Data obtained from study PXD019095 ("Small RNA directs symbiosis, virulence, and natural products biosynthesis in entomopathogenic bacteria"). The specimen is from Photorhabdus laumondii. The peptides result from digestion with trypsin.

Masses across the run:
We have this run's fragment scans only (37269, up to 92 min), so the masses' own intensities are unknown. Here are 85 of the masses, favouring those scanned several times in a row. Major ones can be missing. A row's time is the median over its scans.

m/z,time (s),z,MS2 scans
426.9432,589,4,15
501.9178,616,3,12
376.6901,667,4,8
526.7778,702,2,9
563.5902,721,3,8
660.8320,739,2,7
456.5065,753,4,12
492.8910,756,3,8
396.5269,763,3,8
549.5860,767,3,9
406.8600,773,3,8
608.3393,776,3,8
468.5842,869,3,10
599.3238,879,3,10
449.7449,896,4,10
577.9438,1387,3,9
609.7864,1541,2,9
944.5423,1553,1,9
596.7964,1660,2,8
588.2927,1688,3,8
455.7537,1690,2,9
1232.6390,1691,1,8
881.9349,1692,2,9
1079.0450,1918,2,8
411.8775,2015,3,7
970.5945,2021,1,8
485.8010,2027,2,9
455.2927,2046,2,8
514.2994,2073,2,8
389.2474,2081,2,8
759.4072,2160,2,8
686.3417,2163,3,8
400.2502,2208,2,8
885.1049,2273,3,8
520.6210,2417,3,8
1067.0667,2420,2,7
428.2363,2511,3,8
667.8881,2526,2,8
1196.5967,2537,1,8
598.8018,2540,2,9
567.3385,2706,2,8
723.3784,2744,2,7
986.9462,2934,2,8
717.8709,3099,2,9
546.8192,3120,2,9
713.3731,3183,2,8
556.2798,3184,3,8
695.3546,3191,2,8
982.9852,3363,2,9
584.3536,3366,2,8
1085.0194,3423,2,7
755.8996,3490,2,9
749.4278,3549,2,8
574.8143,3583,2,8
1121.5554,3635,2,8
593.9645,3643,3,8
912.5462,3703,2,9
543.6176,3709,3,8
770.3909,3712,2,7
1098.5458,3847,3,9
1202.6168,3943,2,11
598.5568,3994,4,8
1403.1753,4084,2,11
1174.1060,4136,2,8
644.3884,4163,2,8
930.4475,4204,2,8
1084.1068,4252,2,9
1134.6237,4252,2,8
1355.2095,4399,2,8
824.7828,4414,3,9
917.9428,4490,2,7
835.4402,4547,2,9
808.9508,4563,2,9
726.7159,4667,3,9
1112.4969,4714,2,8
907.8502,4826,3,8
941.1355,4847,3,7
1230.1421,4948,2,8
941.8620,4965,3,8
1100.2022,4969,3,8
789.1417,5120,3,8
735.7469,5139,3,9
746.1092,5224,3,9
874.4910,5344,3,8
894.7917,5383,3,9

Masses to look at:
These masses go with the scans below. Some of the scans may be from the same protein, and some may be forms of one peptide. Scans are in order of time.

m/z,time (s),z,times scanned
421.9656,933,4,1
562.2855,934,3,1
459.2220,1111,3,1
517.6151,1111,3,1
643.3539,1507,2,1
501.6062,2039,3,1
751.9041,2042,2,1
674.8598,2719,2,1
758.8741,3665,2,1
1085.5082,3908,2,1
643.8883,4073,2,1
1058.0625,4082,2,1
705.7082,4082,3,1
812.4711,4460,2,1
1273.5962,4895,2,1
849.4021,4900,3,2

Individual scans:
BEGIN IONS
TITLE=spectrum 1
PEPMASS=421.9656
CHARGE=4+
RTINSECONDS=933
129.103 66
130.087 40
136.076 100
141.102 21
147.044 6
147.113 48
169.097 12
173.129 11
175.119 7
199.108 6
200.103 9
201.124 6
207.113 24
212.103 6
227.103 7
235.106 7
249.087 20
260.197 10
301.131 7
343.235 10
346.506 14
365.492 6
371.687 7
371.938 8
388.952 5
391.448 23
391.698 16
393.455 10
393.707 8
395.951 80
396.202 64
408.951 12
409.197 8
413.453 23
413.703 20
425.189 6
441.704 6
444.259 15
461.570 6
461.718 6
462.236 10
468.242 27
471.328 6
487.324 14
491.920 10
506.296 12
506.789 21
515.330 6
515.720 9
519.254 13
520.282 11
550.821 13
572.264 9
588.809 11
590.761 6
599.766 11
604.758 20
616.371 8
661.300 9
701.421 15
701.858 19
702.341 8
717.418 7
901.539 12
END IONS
Leading candidate: NPAPEHGQHTENLLK, 99%
Fragment ions:
129.10 → y1-H2O
147.11 → y1
130.09 → y1-NH3
468.24 → y12+++
701.86 → y12++
487.32 → y4
599.77 → b11++
520.28 → y9++
588.81 → y10++
260.20 → y2
491.92 → y13+++
393.46 → y14++++
616.37 → y5
393.71 → y14++++ isotope
717.42 → y6
590.76 → b11-H2O++
212.10 → b2
Further peaks fit a co-eluting peptide: YAQSLTEKPVK [z=3] - b2 235.11, y3 343.24, y4 471.33, y6 701.42, y8 901.54

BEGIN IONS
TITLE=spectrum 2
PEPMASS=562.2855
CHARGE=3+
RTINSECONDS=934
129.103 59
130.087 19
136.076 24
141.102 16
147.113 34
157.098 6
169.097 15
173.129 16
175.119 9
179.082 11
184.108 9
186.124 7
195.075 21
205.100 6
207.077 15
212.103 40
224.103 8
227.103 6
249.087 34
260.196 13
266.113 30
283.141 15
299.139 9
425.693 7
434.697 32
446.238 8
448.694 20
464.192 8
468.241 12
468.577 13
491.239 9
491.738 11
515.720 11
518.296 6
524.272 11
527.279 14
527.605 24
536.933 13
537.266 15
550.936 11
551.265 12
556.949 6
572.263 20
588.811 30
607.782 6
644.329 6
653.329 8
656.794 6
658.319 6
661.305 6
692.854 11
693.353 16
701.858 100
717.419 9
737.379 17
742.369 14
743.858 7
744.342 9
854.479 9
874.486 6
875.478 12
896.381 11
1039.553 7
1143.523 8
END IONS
Same neutral mass as scan 1, in a different charge state and at about the same time. The peaks in common include that scan's b2, y1, y2, y6, y10++, y12++ and y12+++.
Leading candidate: NPAPEHGQHTENLLK, 99%
Fragment ions:
701.86 → y12++
129.10 → y1-H2O
212.10 → b2
147.11 → y1
266.11 → b3-NH3
588.81 → y10++
195.08 → b2-NH3
130.09 → y1-NH3
737.38 → y13++
141.10 → int(PA-CO)
693.35 → y12-NH3++
169.10 → int(PA)
283.14 → b3
468.58 → y12+++ isotope
260.20 → y2
468.24 → y12+++
692.85 → y12-H2O++
524.27 → y14+++
184.11 → a2
854.48 → y7
717.42 → y6
653.33 → y11++
1039.55 → y9
227.10 → int(PE)
644.33 → y11-H2O++
656.79 → b12++

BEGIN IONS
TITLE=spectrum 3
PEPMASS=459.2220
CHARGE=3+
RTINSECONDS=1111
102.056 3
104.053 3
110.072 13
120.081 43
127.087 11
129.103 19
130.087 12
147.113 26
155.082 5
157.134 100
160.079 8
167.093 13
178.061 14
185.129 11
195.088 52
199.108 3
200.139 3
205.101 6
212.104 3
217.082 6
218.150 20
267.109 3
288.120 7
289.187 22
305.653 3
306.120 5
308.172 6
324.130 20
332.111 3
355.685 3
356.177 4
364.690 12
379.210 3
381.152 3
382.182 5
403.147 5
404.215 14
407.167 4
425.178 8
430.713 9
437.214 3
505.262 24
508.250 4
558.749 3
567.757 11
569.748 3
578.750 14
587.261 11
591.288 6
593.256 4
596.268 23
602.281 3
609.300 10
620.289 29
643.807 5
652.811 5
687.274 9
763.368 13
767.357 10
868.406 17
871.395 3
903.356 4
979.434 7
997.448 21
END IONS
Leading candidate: AIGHETFDTDAAK, 99%
Fragment ions:
157.13 → a2
195.09 → int(GH)
120.08 → imm. F
620.29 → y6
147.11 → y1
505.26 → y5
596.27 → y11++
289.19 → y3
997.45 → y9
324.13 → int(GHE)
218.15 → y2
129.10 → y1-H2O
868.41 → y8
404.22 → y4
167.09 → int(GH-CO)
110.07 → imm. H
130.09 → y1-NH3
587.26 → y11-H2O++
567.76 → y10++
185.13 → b2
609.30 → b6
767.36 → y7
425.18 → int(GHET)
979.43 → y9-H2O
288.12 → int(TDA)
591.29 → b6-H2O
308.17 → int(IGH)
217.08 → int(DT)
652.81 → y12++
403.15 → int(DTDA)
643.81 → y12-H2O++
306.12 → int(GHE-H2O)
508.25 → b5
558.75 → y10-H2O++
379.21 → b4
602.28 → y6-H2O
102.06 → imm. E
267.11 → int(HE)
437.21 → int(IGHE)
332.11 → int(DTD)
871.40 → b8
200.14 → y2-H2O

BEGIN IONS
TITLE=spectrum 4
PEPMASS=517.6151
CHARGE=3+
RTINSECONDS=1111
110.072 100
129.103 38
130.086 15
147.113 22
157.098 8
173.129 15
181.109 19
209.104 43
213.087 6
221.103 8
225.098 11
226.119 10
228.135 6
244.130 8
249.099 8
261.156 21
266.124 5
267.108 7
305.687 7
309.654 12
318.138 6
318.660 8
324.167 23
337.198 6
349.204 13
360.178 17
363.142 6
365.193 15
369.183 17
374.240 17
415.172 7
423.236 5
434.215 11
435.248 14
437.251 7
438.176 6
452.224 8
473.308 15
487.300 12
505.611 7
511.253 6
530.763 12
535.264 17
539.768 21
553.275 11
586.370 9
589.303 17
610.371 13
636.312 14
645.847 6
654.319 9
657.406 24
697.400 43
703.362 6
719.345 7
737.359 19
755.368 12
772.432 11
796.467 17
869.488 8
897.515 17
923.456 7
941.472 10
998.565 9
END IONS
Leading candidate: HAGVSTTTVSHVINK, 99%
Fragment ions:
110.07 → imm. H
697.40 → y6
209.10 → b2
129.10 → y1-H2O
324.17 → int(VSH)
147.11 → y1
261.16 → y2
539.77 → b11++
737.36 → b8-H2O
181.11 → a2
369.18 → b8-H2O++
897.52 → y8
589.30 → b12++
796.47 → y7
535.26 → b6-H2O
374.24 → y3
365.19 → b4
130.09 → y1-NH3
473.31 → y4
636.31 → b7-H2O
610.37 → y5
349.20 → y6++
530.76 → b11-H2O++
755.37 → b8
553.28 → b6
434.22 → b5-H2O
225.10 → int(SH)
941.47 → b10
654.32 → b7
998.57 → y9
244.13 → y2-NH3
157.10 → int(GV)
318.66 → b7-H2O++
452.22 → b5
305.69 → y5++
923.46 → b10-H2O
437.25 → int(SHVI)
645.85 → b13++
337.20 → a4
228.14 → int(IN)
266.12 → b3
423.24 → int(VSHV)

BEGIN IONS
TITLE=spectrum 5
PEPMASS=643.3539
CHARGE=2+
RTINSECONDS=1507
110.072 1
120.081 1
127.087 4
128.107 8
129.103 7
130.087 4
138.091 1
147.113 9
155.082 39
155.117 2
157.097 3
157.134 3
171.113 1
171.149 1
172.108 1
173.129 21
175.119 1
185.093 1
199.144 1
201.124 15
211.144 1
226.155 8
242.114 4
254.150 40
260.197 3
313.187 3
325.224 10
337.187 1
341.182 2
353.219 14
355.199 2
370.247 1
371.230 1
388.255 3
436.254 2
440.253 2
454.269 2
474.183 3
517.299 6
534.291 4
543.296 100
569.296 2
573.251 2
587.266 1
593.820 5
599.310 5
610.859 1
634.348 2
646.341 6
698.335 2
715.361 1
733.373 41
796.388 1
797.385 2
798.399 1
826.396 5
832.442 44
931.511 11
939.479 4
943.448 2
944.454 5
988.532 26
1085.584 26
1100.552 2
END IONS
Leading candidate: VTPGVVSEEQIK, 99%
Fragment ions:
543.30 → y10++
832.44 → y7
733.37 → y6
254.15 → int(PGV)
155.08 → int(PG)
988.53 → y9
1085.58 → y10
173.13 → a2
201.12 → b2
353.22 → int(PGVV)
931.51 → y8
147.11 → y1
129.10 → y1-H2O
517.30 → y4
646.34 → y5
593.82 → y11++
130.09 → y1-NH3
127.09 → int(PG-CO)
534.29 → y10-H2O++
260.20 → y2
157.10 → int(GV)
388.26 → y3
474.18 → int(SEEQ)
355.20 → b4
634.35 → p-H2O++
440.25 → int(PGVVS)
454.27 → b5
436.25 → b5-H2O
569.30 → int(PGVVSE)
715.36 → y6-H2O
171.15 → int(VV-CO)
371.23 → y3-NH3
337.19 → b4-H2O
370.25 → y3-H2O
199.14 → int(VV)

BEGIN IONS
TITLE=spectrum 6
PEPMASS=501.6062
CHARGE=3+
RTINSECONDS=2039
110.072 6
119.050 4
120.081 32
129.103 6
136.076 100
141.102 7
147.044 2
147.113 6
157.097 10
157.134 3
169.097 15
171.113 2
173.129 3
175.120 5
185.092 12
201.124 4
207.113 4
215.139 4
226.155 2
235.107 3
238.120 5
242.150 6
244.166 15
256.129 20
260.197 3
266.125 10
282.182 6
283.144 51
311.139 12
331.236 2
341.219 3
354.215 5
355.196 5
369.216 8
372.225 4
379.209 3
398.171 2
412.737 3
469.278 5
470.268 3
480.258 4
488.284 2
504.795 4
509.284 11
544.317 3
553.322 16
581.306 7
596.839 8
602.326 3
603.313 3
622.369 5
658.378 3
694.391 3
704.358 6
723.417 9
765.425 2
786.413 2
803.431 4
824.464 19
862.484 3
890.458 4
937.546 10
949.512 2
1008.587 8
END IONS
Leading candidate: YFSPALTTIHQPK, 99%
Fragment ions:
136.08 → imm. Y
283.14 → a2
120.08 → imm. F
256.13 → int(SPA)
824.46 → y7
553.32 → y10++
244.17 → y2
169.10 → int(PA)
311.14 → b2
185.09 → int(SP)
509.28 → y4
937.55 → y8
266.13 → int(HQ)
157.10 → int(SP-CO)
723.42 → y6
596.84 → y11++
369.22 → y10+++
1008.59 → y9
141.10 → int(PA-CO)
129.10 → y1-H2O
110.07 → imm. H
282.18 → int(PAL)
147.11 → y1
238.12 → int(SPA-H2O)
354.22 → y3-H2O
355.20 → y3-NH3
469.28 → y8++
622.37 → y5
372.23 → y3
207.11 → int(FS-CO)
215.14 → int(LT)
504.80 → y9++
480.26 → int(TIHQ)
379.21 → int(IHQ)
235.11 → int(FS)
412.74 → y7++
544.32 → y10-H2O++
226.16 → y2-H2O
398.17 → b3

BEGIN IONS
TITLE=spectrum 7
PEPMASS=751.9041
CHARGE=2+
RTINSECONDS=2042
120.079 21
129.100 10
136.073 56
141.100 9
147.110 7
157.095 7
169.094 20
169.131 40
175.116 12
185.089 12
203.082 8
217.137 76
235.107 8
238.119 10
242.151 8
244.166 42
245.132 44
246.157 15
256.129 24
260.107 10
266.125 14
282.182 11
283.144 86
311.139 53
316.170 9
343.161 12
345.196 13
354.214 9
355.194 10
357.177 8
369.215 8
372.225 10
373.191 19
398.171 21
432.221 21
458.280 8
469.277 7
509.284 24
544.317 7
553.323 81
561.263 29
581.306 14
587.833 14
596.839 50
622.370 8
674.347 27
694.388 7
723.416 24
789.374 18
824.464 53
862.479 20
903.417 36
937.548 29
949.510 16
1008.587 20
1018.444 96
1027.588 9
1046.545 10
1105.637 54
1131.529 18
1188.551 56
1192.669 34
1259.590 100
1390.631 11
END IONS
The same neutral mass as scan 6, at another charge and at about the same time. Shared peaks include scan 6's y5, y6, y7, y8, y8++, y9, y10++ and y11++.
Leading candidate: YFSPALTTIHQPK, 99%
Fragment ions:
283.14 → a2
553.32 → y10++
136.07 → imm. Y
1105.64 → y10
311.14 → b2
824.46 → y7
596.84 → y11++
244.17 → y2
1192.67 → y11
937.55 → y8
256.13 → int(SPA)
509.28 → y4
723.42 → y6
398.17 → b3
120.08 → imm. F
169.09 → int(PA)
1008.59 → y9
266.13 → int(HQ)
587.83 → y11-H2O++
185.09 → int(SP)
282.18 → int(PAL)
355.19 → y3-NH3
129.10 → y1-H2O
238.12 → int(SPA-H2O)
372.23 → y3
354.21 → y3-H2O
141.10 → int(PA-CO)
622.37 → y5
235.11 → int(FS)
369.22 → int(SPAL)
469.28 → y8++
157.10 → int(SP-CO)
544.32 → y10-H2O++

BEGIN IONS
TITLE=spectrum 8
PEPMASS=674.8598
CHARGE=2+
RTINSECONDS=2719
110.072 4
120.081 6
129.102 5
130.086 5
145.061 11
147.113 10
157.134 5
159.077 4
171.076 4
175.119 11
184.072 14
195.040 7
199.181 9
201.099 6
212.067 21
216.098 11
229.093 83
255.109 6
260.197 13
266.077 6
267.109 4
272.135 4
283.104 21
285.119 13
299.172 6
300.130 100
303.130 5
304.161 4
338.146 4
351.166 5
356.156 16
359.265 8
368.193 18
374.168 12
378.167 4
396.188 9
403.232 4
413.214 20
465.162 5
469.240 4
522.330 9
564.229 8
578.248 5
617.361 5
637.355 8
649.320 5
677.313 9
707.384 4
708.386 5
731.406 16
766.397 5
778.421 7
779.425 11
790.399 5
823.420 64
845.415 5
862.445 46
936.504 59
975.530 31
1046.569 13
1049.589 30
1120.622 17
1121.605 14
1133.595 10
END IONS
Leading candidate: NNALLGEDYVLK, 99%
Fragment ions:
300.13 → b3
229.09 → b2
823.42 → y7
936.50 → y8
1049.59 → y9
283.10 → b3-NH3
212.07 → b2-NH3
413.21 → b4
1120.62 → y10
260.20 → y2
147.11 → y1
522.33 → y4
396.19 → b4-NH3
637.36 → y5
359.27 → y3
299.17 → int(NAL)
201.10 → a2
766.40 → y6
129.10 → y1-H2O
130.09 → y1-NH3
465.16 → int(GEDY)
272.14 → a3
378.17 → int(DYV)
Further peaks fit a co-eluting peptide: SGASAIMNTLVER [z=2] - b2 145.06, y1 175.12, b3 216.10, b4 303.13, y2 304.16, b5 374.17, y3 403.23, y5 617.36, y6 731.41, y7 862.45, y8 975.53, y9 1046.57, y10 1133.60

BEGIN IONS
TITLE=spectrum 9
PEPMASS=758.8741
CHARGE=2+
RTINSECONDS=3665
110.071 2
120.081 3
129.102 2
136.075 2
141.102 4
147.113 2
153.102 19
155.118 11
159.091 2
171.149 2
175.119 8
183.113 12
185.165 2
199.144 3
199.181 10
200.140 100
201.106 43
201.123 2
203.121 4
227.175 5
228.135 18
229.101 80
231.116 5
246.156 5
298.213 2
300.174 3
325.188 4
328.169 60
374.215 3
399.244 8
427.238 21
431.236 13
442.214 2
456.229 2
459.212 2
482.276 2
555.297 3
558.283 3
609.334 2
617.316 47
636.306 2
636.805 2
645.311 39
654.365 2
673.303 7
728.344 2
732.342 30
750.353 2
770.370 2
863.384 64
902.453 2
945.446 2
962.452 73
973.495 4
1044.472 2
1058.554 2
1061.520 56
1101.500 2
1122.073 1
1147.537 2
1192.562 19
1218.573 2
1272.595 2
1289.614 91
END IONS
Leading candidate: NIPMVVMDWGQAR, 99%
Fragment ions:
200.14 → a2
1289.61 → y11
229.10 → int(PM)
962.45 → y8
863.38 → y7
328.17 → int(PMV)
1061.52 → y9
617.32 → y5
201.11 → int(PM-CO)
645.31 → y11++
732.34 → y6
427.24 → int(PMVV)
1192.56 → y10
228.14 → b2
431.24 → y4
175.12 → y1
673.30 → int(PMVVMD)
246.16 → y2
231.12 → int(MV)
325.19 → b3
203.12 → int(MV-CO)
558.28 → int(PMVVM)
555.30 → b5
374.22 → y3
199.14 → int(VV)
159.09 → imm. W
1272.60 → y11-NH3
171.15 → int(VV-CO)
636.81 → y11-H2O++ isotope
636.31 → y11-H2O++
654.37 → b6
456.23 → b4

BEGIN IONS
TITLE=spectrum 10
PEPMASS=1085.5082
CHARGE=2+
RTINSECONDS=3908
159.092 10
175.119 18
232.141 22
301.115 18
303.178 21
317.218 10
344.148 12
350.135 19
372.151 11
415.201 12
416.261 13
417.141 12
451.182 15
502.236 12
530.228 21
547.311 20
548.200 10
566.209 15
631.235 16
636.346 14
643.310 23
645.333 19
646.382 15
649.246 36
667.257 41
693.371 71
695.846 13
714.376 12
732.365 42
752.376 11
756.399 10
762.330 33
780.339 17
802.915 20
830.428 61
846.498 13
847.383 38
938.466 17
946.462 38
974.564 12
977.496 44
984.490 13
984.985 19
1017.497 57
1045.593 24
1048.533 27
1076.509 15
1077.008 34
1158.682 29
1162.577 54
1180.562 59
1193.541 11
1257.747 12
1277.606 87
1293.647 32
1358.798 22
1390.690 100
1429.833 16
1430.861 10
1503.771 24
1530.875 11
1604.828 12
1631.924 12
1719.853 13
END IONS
Leading candidate: SDFTDTIIDNAFHGGYLAGR, 90%
Fragment ions:
1390.69 → y13
1277.61 → y12
693.37 → y7
830.43 → y8
1162.58 → y11
977.50 → y9
667.26 → b6
649.25 → b6-H2O
1077.01 → p-NH3++
762.33 → b7-H2O
1048.53 → y10
1503.77 → y14
232.14 → y2
303.18 → y3
802.92 → y15++
984.99 → y18++ isotope
350.14 → b3
301.12 → int(DNA)
175.12 → y1
780.34 → b7
1076.51 → p-H2O++
566.21 → b5
451.18 → b4
636.35 → y6
984.49 → y18++
416.26 → y4
695.85 → y13++
1719.85 → y16
1604.83 → y15
1193.54 → b11
548.20 → b5-H2O

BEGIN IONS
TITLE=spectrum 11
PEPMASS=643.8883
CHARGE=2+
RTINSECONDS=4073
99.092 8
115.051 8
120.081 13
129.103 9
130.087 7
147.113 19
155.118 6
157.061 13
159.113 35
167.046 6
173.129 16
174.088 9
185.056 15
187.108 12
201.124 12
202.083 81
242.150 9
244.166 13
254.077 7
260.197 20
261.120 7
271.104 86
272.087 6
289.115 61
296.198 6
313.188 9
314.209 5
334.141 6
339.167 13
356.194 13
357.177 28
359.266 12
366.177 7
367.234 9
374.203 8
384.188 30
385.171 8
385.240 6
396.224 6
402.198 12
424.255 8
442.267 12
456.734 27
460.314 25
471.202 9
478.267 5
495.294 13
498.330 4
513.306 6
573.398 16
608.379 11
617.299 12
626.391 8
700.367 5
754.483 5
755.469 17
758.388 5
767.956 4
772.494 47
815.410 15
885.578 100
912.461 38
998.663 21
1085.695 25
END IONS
Leading candidate: SNSILQALTVLK, 99%
Fragment ions:
885.58 → y8
271.10 → b3-H2O
202.08 → b2
289.12 → b3
772.49 → y7
384.19 → b4-H2O
1085.70 → y10
460.31 → y4
998.66 → y9
260.20 → y2
147.11 → y1
755.47 → y7-NH3
573.40 → y5
173.13 → int(SI-CO)
185.06 → b2-NH3
201.12 → int(SI)
402.20 → b4
359.27 → y3
442.27 → int(SILQ)
174.09 → a2
242.15 → int(LQ)
129.10 → y1-H2O
313.19 → int(LQA)
374.20 → a4
385.17 → b4-NH3
130.09 → y1-NH3
261.12 → a3
272.09 → b3-NH3
385.24 → int(ALTV)
314.21 → y6-NH3++
754.48 → y7-H2O

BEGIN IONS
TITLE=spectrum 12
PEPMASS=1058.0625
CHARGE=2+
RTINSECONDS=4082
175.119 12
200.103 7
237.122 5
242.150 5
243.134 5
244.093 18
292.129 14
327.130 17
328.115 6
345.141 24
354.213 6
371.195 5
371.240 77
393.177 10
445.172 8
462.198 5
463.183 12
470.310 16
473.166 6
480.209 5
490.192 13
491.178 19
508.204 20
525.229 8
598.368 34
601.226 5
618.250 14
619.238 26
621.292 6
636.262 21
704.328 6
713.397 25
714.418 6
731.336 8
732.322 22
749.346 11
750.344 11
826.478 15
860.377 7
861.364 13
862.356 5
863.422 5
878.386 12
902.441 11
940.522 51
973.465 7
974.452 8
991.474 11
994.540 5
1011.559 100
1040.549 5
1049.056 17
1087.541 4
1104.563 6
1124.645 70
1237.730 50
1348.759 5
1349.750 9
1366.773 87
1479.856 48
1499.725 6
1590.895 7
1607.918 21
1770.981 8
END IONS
Leading candidate: QDTYQIELLANLDQVPVR, 99%
Fragment ions:
1011.56 → y9
1366.77 → y12
371.24 → y3
1124.65 → y10
940.52 → y8
1237.73 → y11
1479.86 → y13
598.37 → y5
619.24 → b5-NH3
713.40 → y6
345.14 → b3
732.32 → b6-NH3
636.26 → b5
1607.92 → y14
508.20 → b4
491.18 → b4-NH3
244.09 → b2
1049.06 → p-H2O++
327.13 → b3-H2O
470.31 → y4
826.48 → y7
292.13 → int(YQ)
618.25 → b5-H2O
861.36 → b7-NH3
490.19 → b4-H2O
175.12 → y1
878.39 → b7
749.35 → b6
991.47 → b8
393.18 → int(TYQ)
1349.75 → y12-NH3
731.34 → b6-H2O
974.45 → b8-NH3
1770.98 → y15
1590.90 → y14-NH3
860.38 → b7-H2O
973.47 → b8-H2O
328.12 → b3-NH3
354.21 → y3-NH3
1104.56 → b9
371.20 → int(QIE)
242.15 → int(QI)
243.13 → int(IE)
862.36 → b7-NH3 isotope
1348.76 → y12-H2O
480.21 → a4
994.54 → y9-NH3
1087.54 → b9-NH3

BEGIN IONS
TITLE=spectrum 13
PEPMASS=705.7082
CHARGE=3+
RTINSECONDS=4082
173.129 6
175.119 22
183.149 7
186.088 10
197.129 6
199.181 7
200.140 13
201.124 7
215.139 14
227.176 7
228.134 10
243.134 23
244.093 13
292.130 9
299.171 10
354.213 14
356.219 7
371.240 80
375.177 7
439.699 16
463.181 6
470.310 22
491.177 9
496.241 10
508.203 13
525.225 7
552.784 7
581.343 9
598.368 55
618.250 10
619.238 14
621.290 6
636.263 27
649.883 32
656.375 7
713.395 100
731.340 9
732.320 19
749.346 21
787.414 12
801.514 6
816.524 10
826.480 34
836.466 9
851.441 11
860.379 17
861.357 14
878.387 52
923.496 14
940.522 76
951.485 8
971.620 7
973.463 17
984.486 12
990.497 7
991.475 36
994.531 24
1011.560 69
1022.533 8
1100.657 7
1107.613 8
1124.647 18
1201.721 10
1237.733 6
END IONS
The same neutral mass as scan 12, in a different charge state and at about the same time. Shared peaks include that scan's y4, y5, y6, y7, y8, y9, y10 and y11.
Leading candidate: QDTYQIELLANLDQVPVR, 99%
Fragment ions:
713.40 → y6
371.24 → y3
940.52 → y8
1011.56 → y9
598.37 → y5
878.39 → b7
991.48 → b8
826.48 → y7
636.26 → b5
994.53 → y9-NH3
243.13 → int(IE)
470.31 → y4
175.12 → y1
749.35 → b6
732.32 → b6-NH3
1124.65 → y10
860.38 → b7-H2O
973.46 → b8-H2O
861.36 → b7-NH3
354.21 → y3-NH3
923.50 → y8-NH3
619.24 → b5-NH3
215.14 → int(IE-CO)
244.09 → b2
508.20 → b4
200.14 → int(NL-CO)
618.25 → b5-H2O
299.17 → int(LAN)
186.09 → int(AN)
228.13 → int(NL)
292.13 → int(YQ)
581.34 → y5-NH3
731.34 → b6-H2O
491.18 → b4-NH3
1107.61 → y10-NH3
227.18 → int(LL)
356.22 → int(IEL)
199.18 → int(LL-CO)
1237.73 → y11
197.13 → int(VP)
Further peaks fit a co-eluting peptide: IPTEGISLEVLLK [z=2] - y7 801.51, y9 971.62, y10 1100.66, y11 1201.72

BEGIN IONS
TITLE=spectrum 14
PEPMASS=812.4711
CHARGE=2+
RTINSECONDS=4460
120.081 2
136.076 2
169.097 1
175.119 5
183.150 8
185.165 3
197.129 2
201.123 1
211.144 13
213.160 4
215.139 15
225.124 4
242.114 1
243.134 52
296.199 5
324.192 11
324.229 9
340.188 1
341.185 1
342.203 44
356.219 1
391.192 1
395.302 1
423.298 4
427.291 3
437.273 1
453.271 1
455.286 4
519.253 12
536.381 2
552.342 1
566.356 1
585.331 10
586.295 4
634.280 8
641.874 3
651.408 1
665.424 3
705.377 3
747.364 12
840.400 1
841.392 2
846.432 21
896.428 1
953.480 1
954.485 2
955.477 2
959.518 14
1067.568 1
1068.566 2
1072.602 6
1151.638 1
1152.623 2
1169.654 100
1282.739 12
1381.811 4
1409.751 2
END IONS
Leading candidate: ELVLPLIVLDQSER, 99%
Fragment ions:
1169.65 → y10
243.13 → b2
342.20 → b3
846.43 → y7
215.14 → a2
959.52 → y8
211.14 → int(LP)
1282.74 → y11
747.36 → y6
519.25 → y4
324.19 → b3-H2O
585.33 → y10++
324.23 → int(LPL)
634.28 → y5
183.15 → int(LP-CO)
1072.60 → y9
175.12 → y1
423.30 → int(LVLP)
455.29 → b4
1381.81 → y12
213.16 → int(LV)
225.12 → b2-H2O
641.87 → y11++
185.17 → int(LV-CO)
427.29 → a4
665.42 → b6
536.38 → int(PLIVL)
1152.62 → y10-NH3
552.34 → b5
391.19 → y3
651.41 → int(PLIVLD)
437.27 → b4-H2O
1151.64 → y10-H2O

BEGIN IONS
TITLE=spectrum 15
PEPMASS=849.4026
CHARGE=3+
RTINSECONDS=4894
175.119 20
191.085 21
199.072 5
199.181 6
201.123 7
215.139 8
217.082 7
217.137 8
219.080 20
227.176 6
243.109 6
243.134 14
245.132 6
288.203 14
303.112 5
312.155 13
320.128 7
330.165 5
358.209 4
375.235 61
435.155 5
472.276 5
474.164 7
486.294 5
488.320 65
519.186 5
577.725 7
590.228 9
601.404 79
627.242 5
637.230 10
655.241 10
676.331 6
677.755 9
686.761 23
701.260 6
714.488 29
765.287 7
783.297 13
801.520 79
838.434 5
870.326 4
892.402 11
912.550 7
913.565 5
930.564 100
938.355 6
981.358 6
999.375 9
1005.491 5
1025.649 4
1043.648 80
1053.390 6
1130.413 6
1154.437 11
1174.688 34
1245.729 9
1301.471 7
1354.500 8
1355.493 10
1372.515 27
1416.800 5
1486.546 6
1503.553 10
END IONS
Leading candidate: SMTDGYQSEMGNAMLESLLISLR, 99%
Fragment ions:
930.56 → y8
1043.65 → y9
801.52 → y7
601.40 → y5
488.32 → y4
375.24 → y3
1174.69 → y10
714.49 → y6
1372.52 → b13
191.09 → a2
175.12 → y1
219.08 → b2
243.13 → int(LE)
288.20 → y2
312.16 → int(LES-H2O)
783.30 → b7
637.23 → b6-H2O
1355.49 → b13-NH3
1503.55 → b14
655.24 → b6
1245.73 → y11
999.38 → b9
217.14 → int(ML-CO)
215.14 → int(LE-CO)
1354.50 → b13-H2O
217.08 → int(TD)
912.55 → y8-H2O
201.12 → int(SL)
320.13 → b3
765.29 → b7-H2O
1301.47 → b12
474.16 → b5-H2O
245.13 → int(ML)
199.18 → int(LL-CO)
1130.41 → b10
227.18 → int(LL)
981.36 → b9-H2O
243.11 → int(GNA)
303.11 → int(MGN)
1416.80 → y13
199.07 → int(TD-H2O)
435.16 → b4
330.17 → int(LES)
913.57 → y8-H2O isotope
627.24 → a6
870.33 → b8
358.21 → y3-NH3

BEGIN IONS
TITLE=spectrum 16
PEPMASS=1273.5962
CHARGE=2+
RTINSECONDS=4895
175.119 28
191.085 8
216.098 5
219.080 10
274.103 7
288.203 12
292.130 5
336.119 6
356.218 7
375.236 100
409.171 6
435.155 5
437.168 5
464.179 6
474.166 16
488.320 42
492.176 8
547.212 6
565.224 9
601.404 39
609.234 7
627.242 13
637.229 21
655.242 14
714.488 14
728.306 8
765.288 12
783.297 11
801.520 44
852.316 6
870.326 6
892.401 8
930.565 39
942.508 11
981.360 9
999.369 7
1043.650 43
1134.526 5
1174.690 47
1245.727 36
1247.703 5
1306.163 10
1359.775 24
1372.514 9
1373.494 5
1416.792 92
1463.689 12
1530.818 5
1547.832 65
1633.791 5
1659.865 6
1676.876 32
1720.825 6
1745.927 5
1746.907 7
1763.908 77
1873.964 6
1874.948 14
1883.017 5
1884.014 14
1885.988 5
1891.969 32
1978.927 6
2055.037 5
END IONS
The same neutral mass as scan 15, in a different charge state and at about the same time. Shared peaks include that scan's y5, y6, y7, y8, y9, y10, y11 and y13.
Leading candidate: SMTDGYQSEMGNAMLESLLISLR, 99%
Fragment ions:
375.24 → y3
1416.79 → y13
1763.91 → y16
1547.83 → y14
1174.69 → y10
801.52 → y7
1043.65 → y9
488.32 → y4
930.57 → y8
601.40 → y5
1245.73 → y11
1676.88 → y15
1891.97 → y17
175.12 → y1
1359.78 → y12
637.23 → b6-H2O
474.17 → b5-H2O
655.24 → b6
1874.95 → y17-NH3
714.49 → y6
627.24 → a6
288.20 → y2
765.29 → b7-H2O
783.30 → b7
219.08 → b2
981.36 → b9-H2O
1372.51 → b13
492.18 → b5
191.09 → a2
274.10 → int(TDG)
999.37 → b9
1873.96 → y17-H2O
870.33 → b8
852.32 → b8-H2O
336.12 → int(DGY)
464.18 → a5
435.16 → b4
437.17 → int(TDGY)
292.13 → a3
2055.04 → y18
1530.82 → y14-NH3
216.10 → int(QS)

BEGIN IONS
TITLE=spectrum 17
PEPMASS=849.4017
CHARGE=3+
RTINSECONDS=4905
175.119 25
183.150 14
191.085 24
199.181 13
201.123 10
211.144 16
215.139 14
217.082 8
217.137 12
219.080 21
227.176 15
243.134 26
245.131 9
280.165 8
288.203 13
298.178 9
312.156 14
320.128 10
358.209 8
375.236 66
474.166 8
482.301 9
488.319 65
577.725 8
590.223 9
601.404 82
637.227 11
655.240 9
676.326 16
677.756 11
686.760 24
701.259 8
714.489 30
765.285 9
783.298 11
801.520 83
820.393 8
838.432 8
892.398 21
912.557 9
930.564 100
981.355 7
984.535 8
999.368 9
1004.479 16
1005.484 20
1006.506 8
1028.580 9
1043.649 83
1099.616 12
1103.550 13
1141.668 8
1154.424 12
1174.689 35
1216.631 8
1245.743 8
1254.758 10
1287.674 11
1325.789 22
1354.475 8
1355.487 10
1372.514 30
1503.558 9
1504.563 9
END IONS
Same precursor as scan 15 and at about the same time. Shared peaks include that scan's y3, y4, y5, y6, y7, y8, y9 and y10.
Leading candidate: SMTDGYQSEMGNAMLESLLISLR, 99%
Fragment ions:
930.56 → y8
801.52 → y7
1043.65 → y9
601.40 → y5
375.24 → y3
488.32 → y4
1174.69 → y10
1372.51 → b13
714.49 → y6
243.13 → int(LE)
175.12 → y1
191.09 → a2
219.08 → b2
227.18 → int(LL)
215.14 → int(LE-CO)
199.18 → int(LL-CO)
288.20 → y2
217.14 → int(ML-CO)
637.23 → b6-H2O
783.30 → b7
320.13 → b3
201.12 → int(SL)
1355.49 → b13-NH3
245.13 → int(ML)
1504.56 → b14 isotope
655.24 → b6
1503.56 → b14
999.37 → b9
912.56 → y8-H2O
765.29 → b7-H2O
217.08 → int(TD)
820.39 → y22+++
474.17 → b5-H2O
358.21 → y3-NH3
981.36 → b9-H2O

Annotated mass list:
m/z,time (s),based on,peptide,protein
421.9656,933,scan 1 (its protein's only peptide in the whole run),NPAPEHGQHTENLLK,CoA transferase (A0A6L9JFE9) (rests on one peptide)
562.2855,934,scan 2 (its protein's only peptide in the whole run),NPAPEHGQHTENLLK,CoA transferase (A0A6L9JFE9) (rests on one peptide)
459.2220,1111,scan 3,AIGHETFDTDAAK,Cyclase family protein (A0A6L9JJA6)
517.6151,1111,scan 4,HAGVSTTTVSHVINK,purR
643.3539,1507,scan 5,VTPGVVSEEQIK,ppiD
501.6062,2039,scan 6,YFSPALTTIHQPK,purR
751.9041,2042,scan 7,YFSPALTTIHQPK,purR
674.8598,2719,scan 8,NNALLGEDYVLK,Cyclase family protein (A0A6L9JJA6)
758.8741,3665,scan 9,NIPMVVMDWGQAR,purR
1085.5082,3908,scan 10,SDFTDTIIDNAFHGGYLAGR,purR
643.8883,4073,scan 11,SNSILQALTVLK,Cyclase family protein (A0A6L9JJA6)
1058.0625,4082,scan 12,QDTYQIELLANLDQVPVR,Cyclase family protein (A0A6L9JJA6)
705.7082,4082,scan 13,QDTYQIELLANLDQVPVR,Cyclase family protein (A0A6L9JJA6)
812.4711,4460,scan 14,ELVLPLIVLDQSER,Cyclase family protein (A0A6L9JJA6)
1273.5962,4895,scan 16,SMTDGYQSEMGNAMLESLLISLR,ppiD
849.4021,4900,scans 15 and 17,SMTDGYQSEMGNAMLESLLISLR,ppiD

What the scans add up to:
- Scans 3, 8, 11, 12, 13 and 14: 5 peptides of Cyclase family protein (GPY51_08490, A0A6L9JJA6). These scans cover residues 2-13, 84-97, 173-185 and 190-219 of its 245 residues.
- Scans 4, 6, 7, 9 and 10: 4 peptides of HTH-type transcriptional repressor PurR (purR, Q7N3V8). These scans cover residues 10-24, 139-171 and 282-294 of its 341 residues.
- Scans 5, 15, 16 and 17: 2 peptides of Periplasmic chaperone PpiD (ppiD, A0A6L9JNT7). These scans cover residues 578-612 of its 623 residues.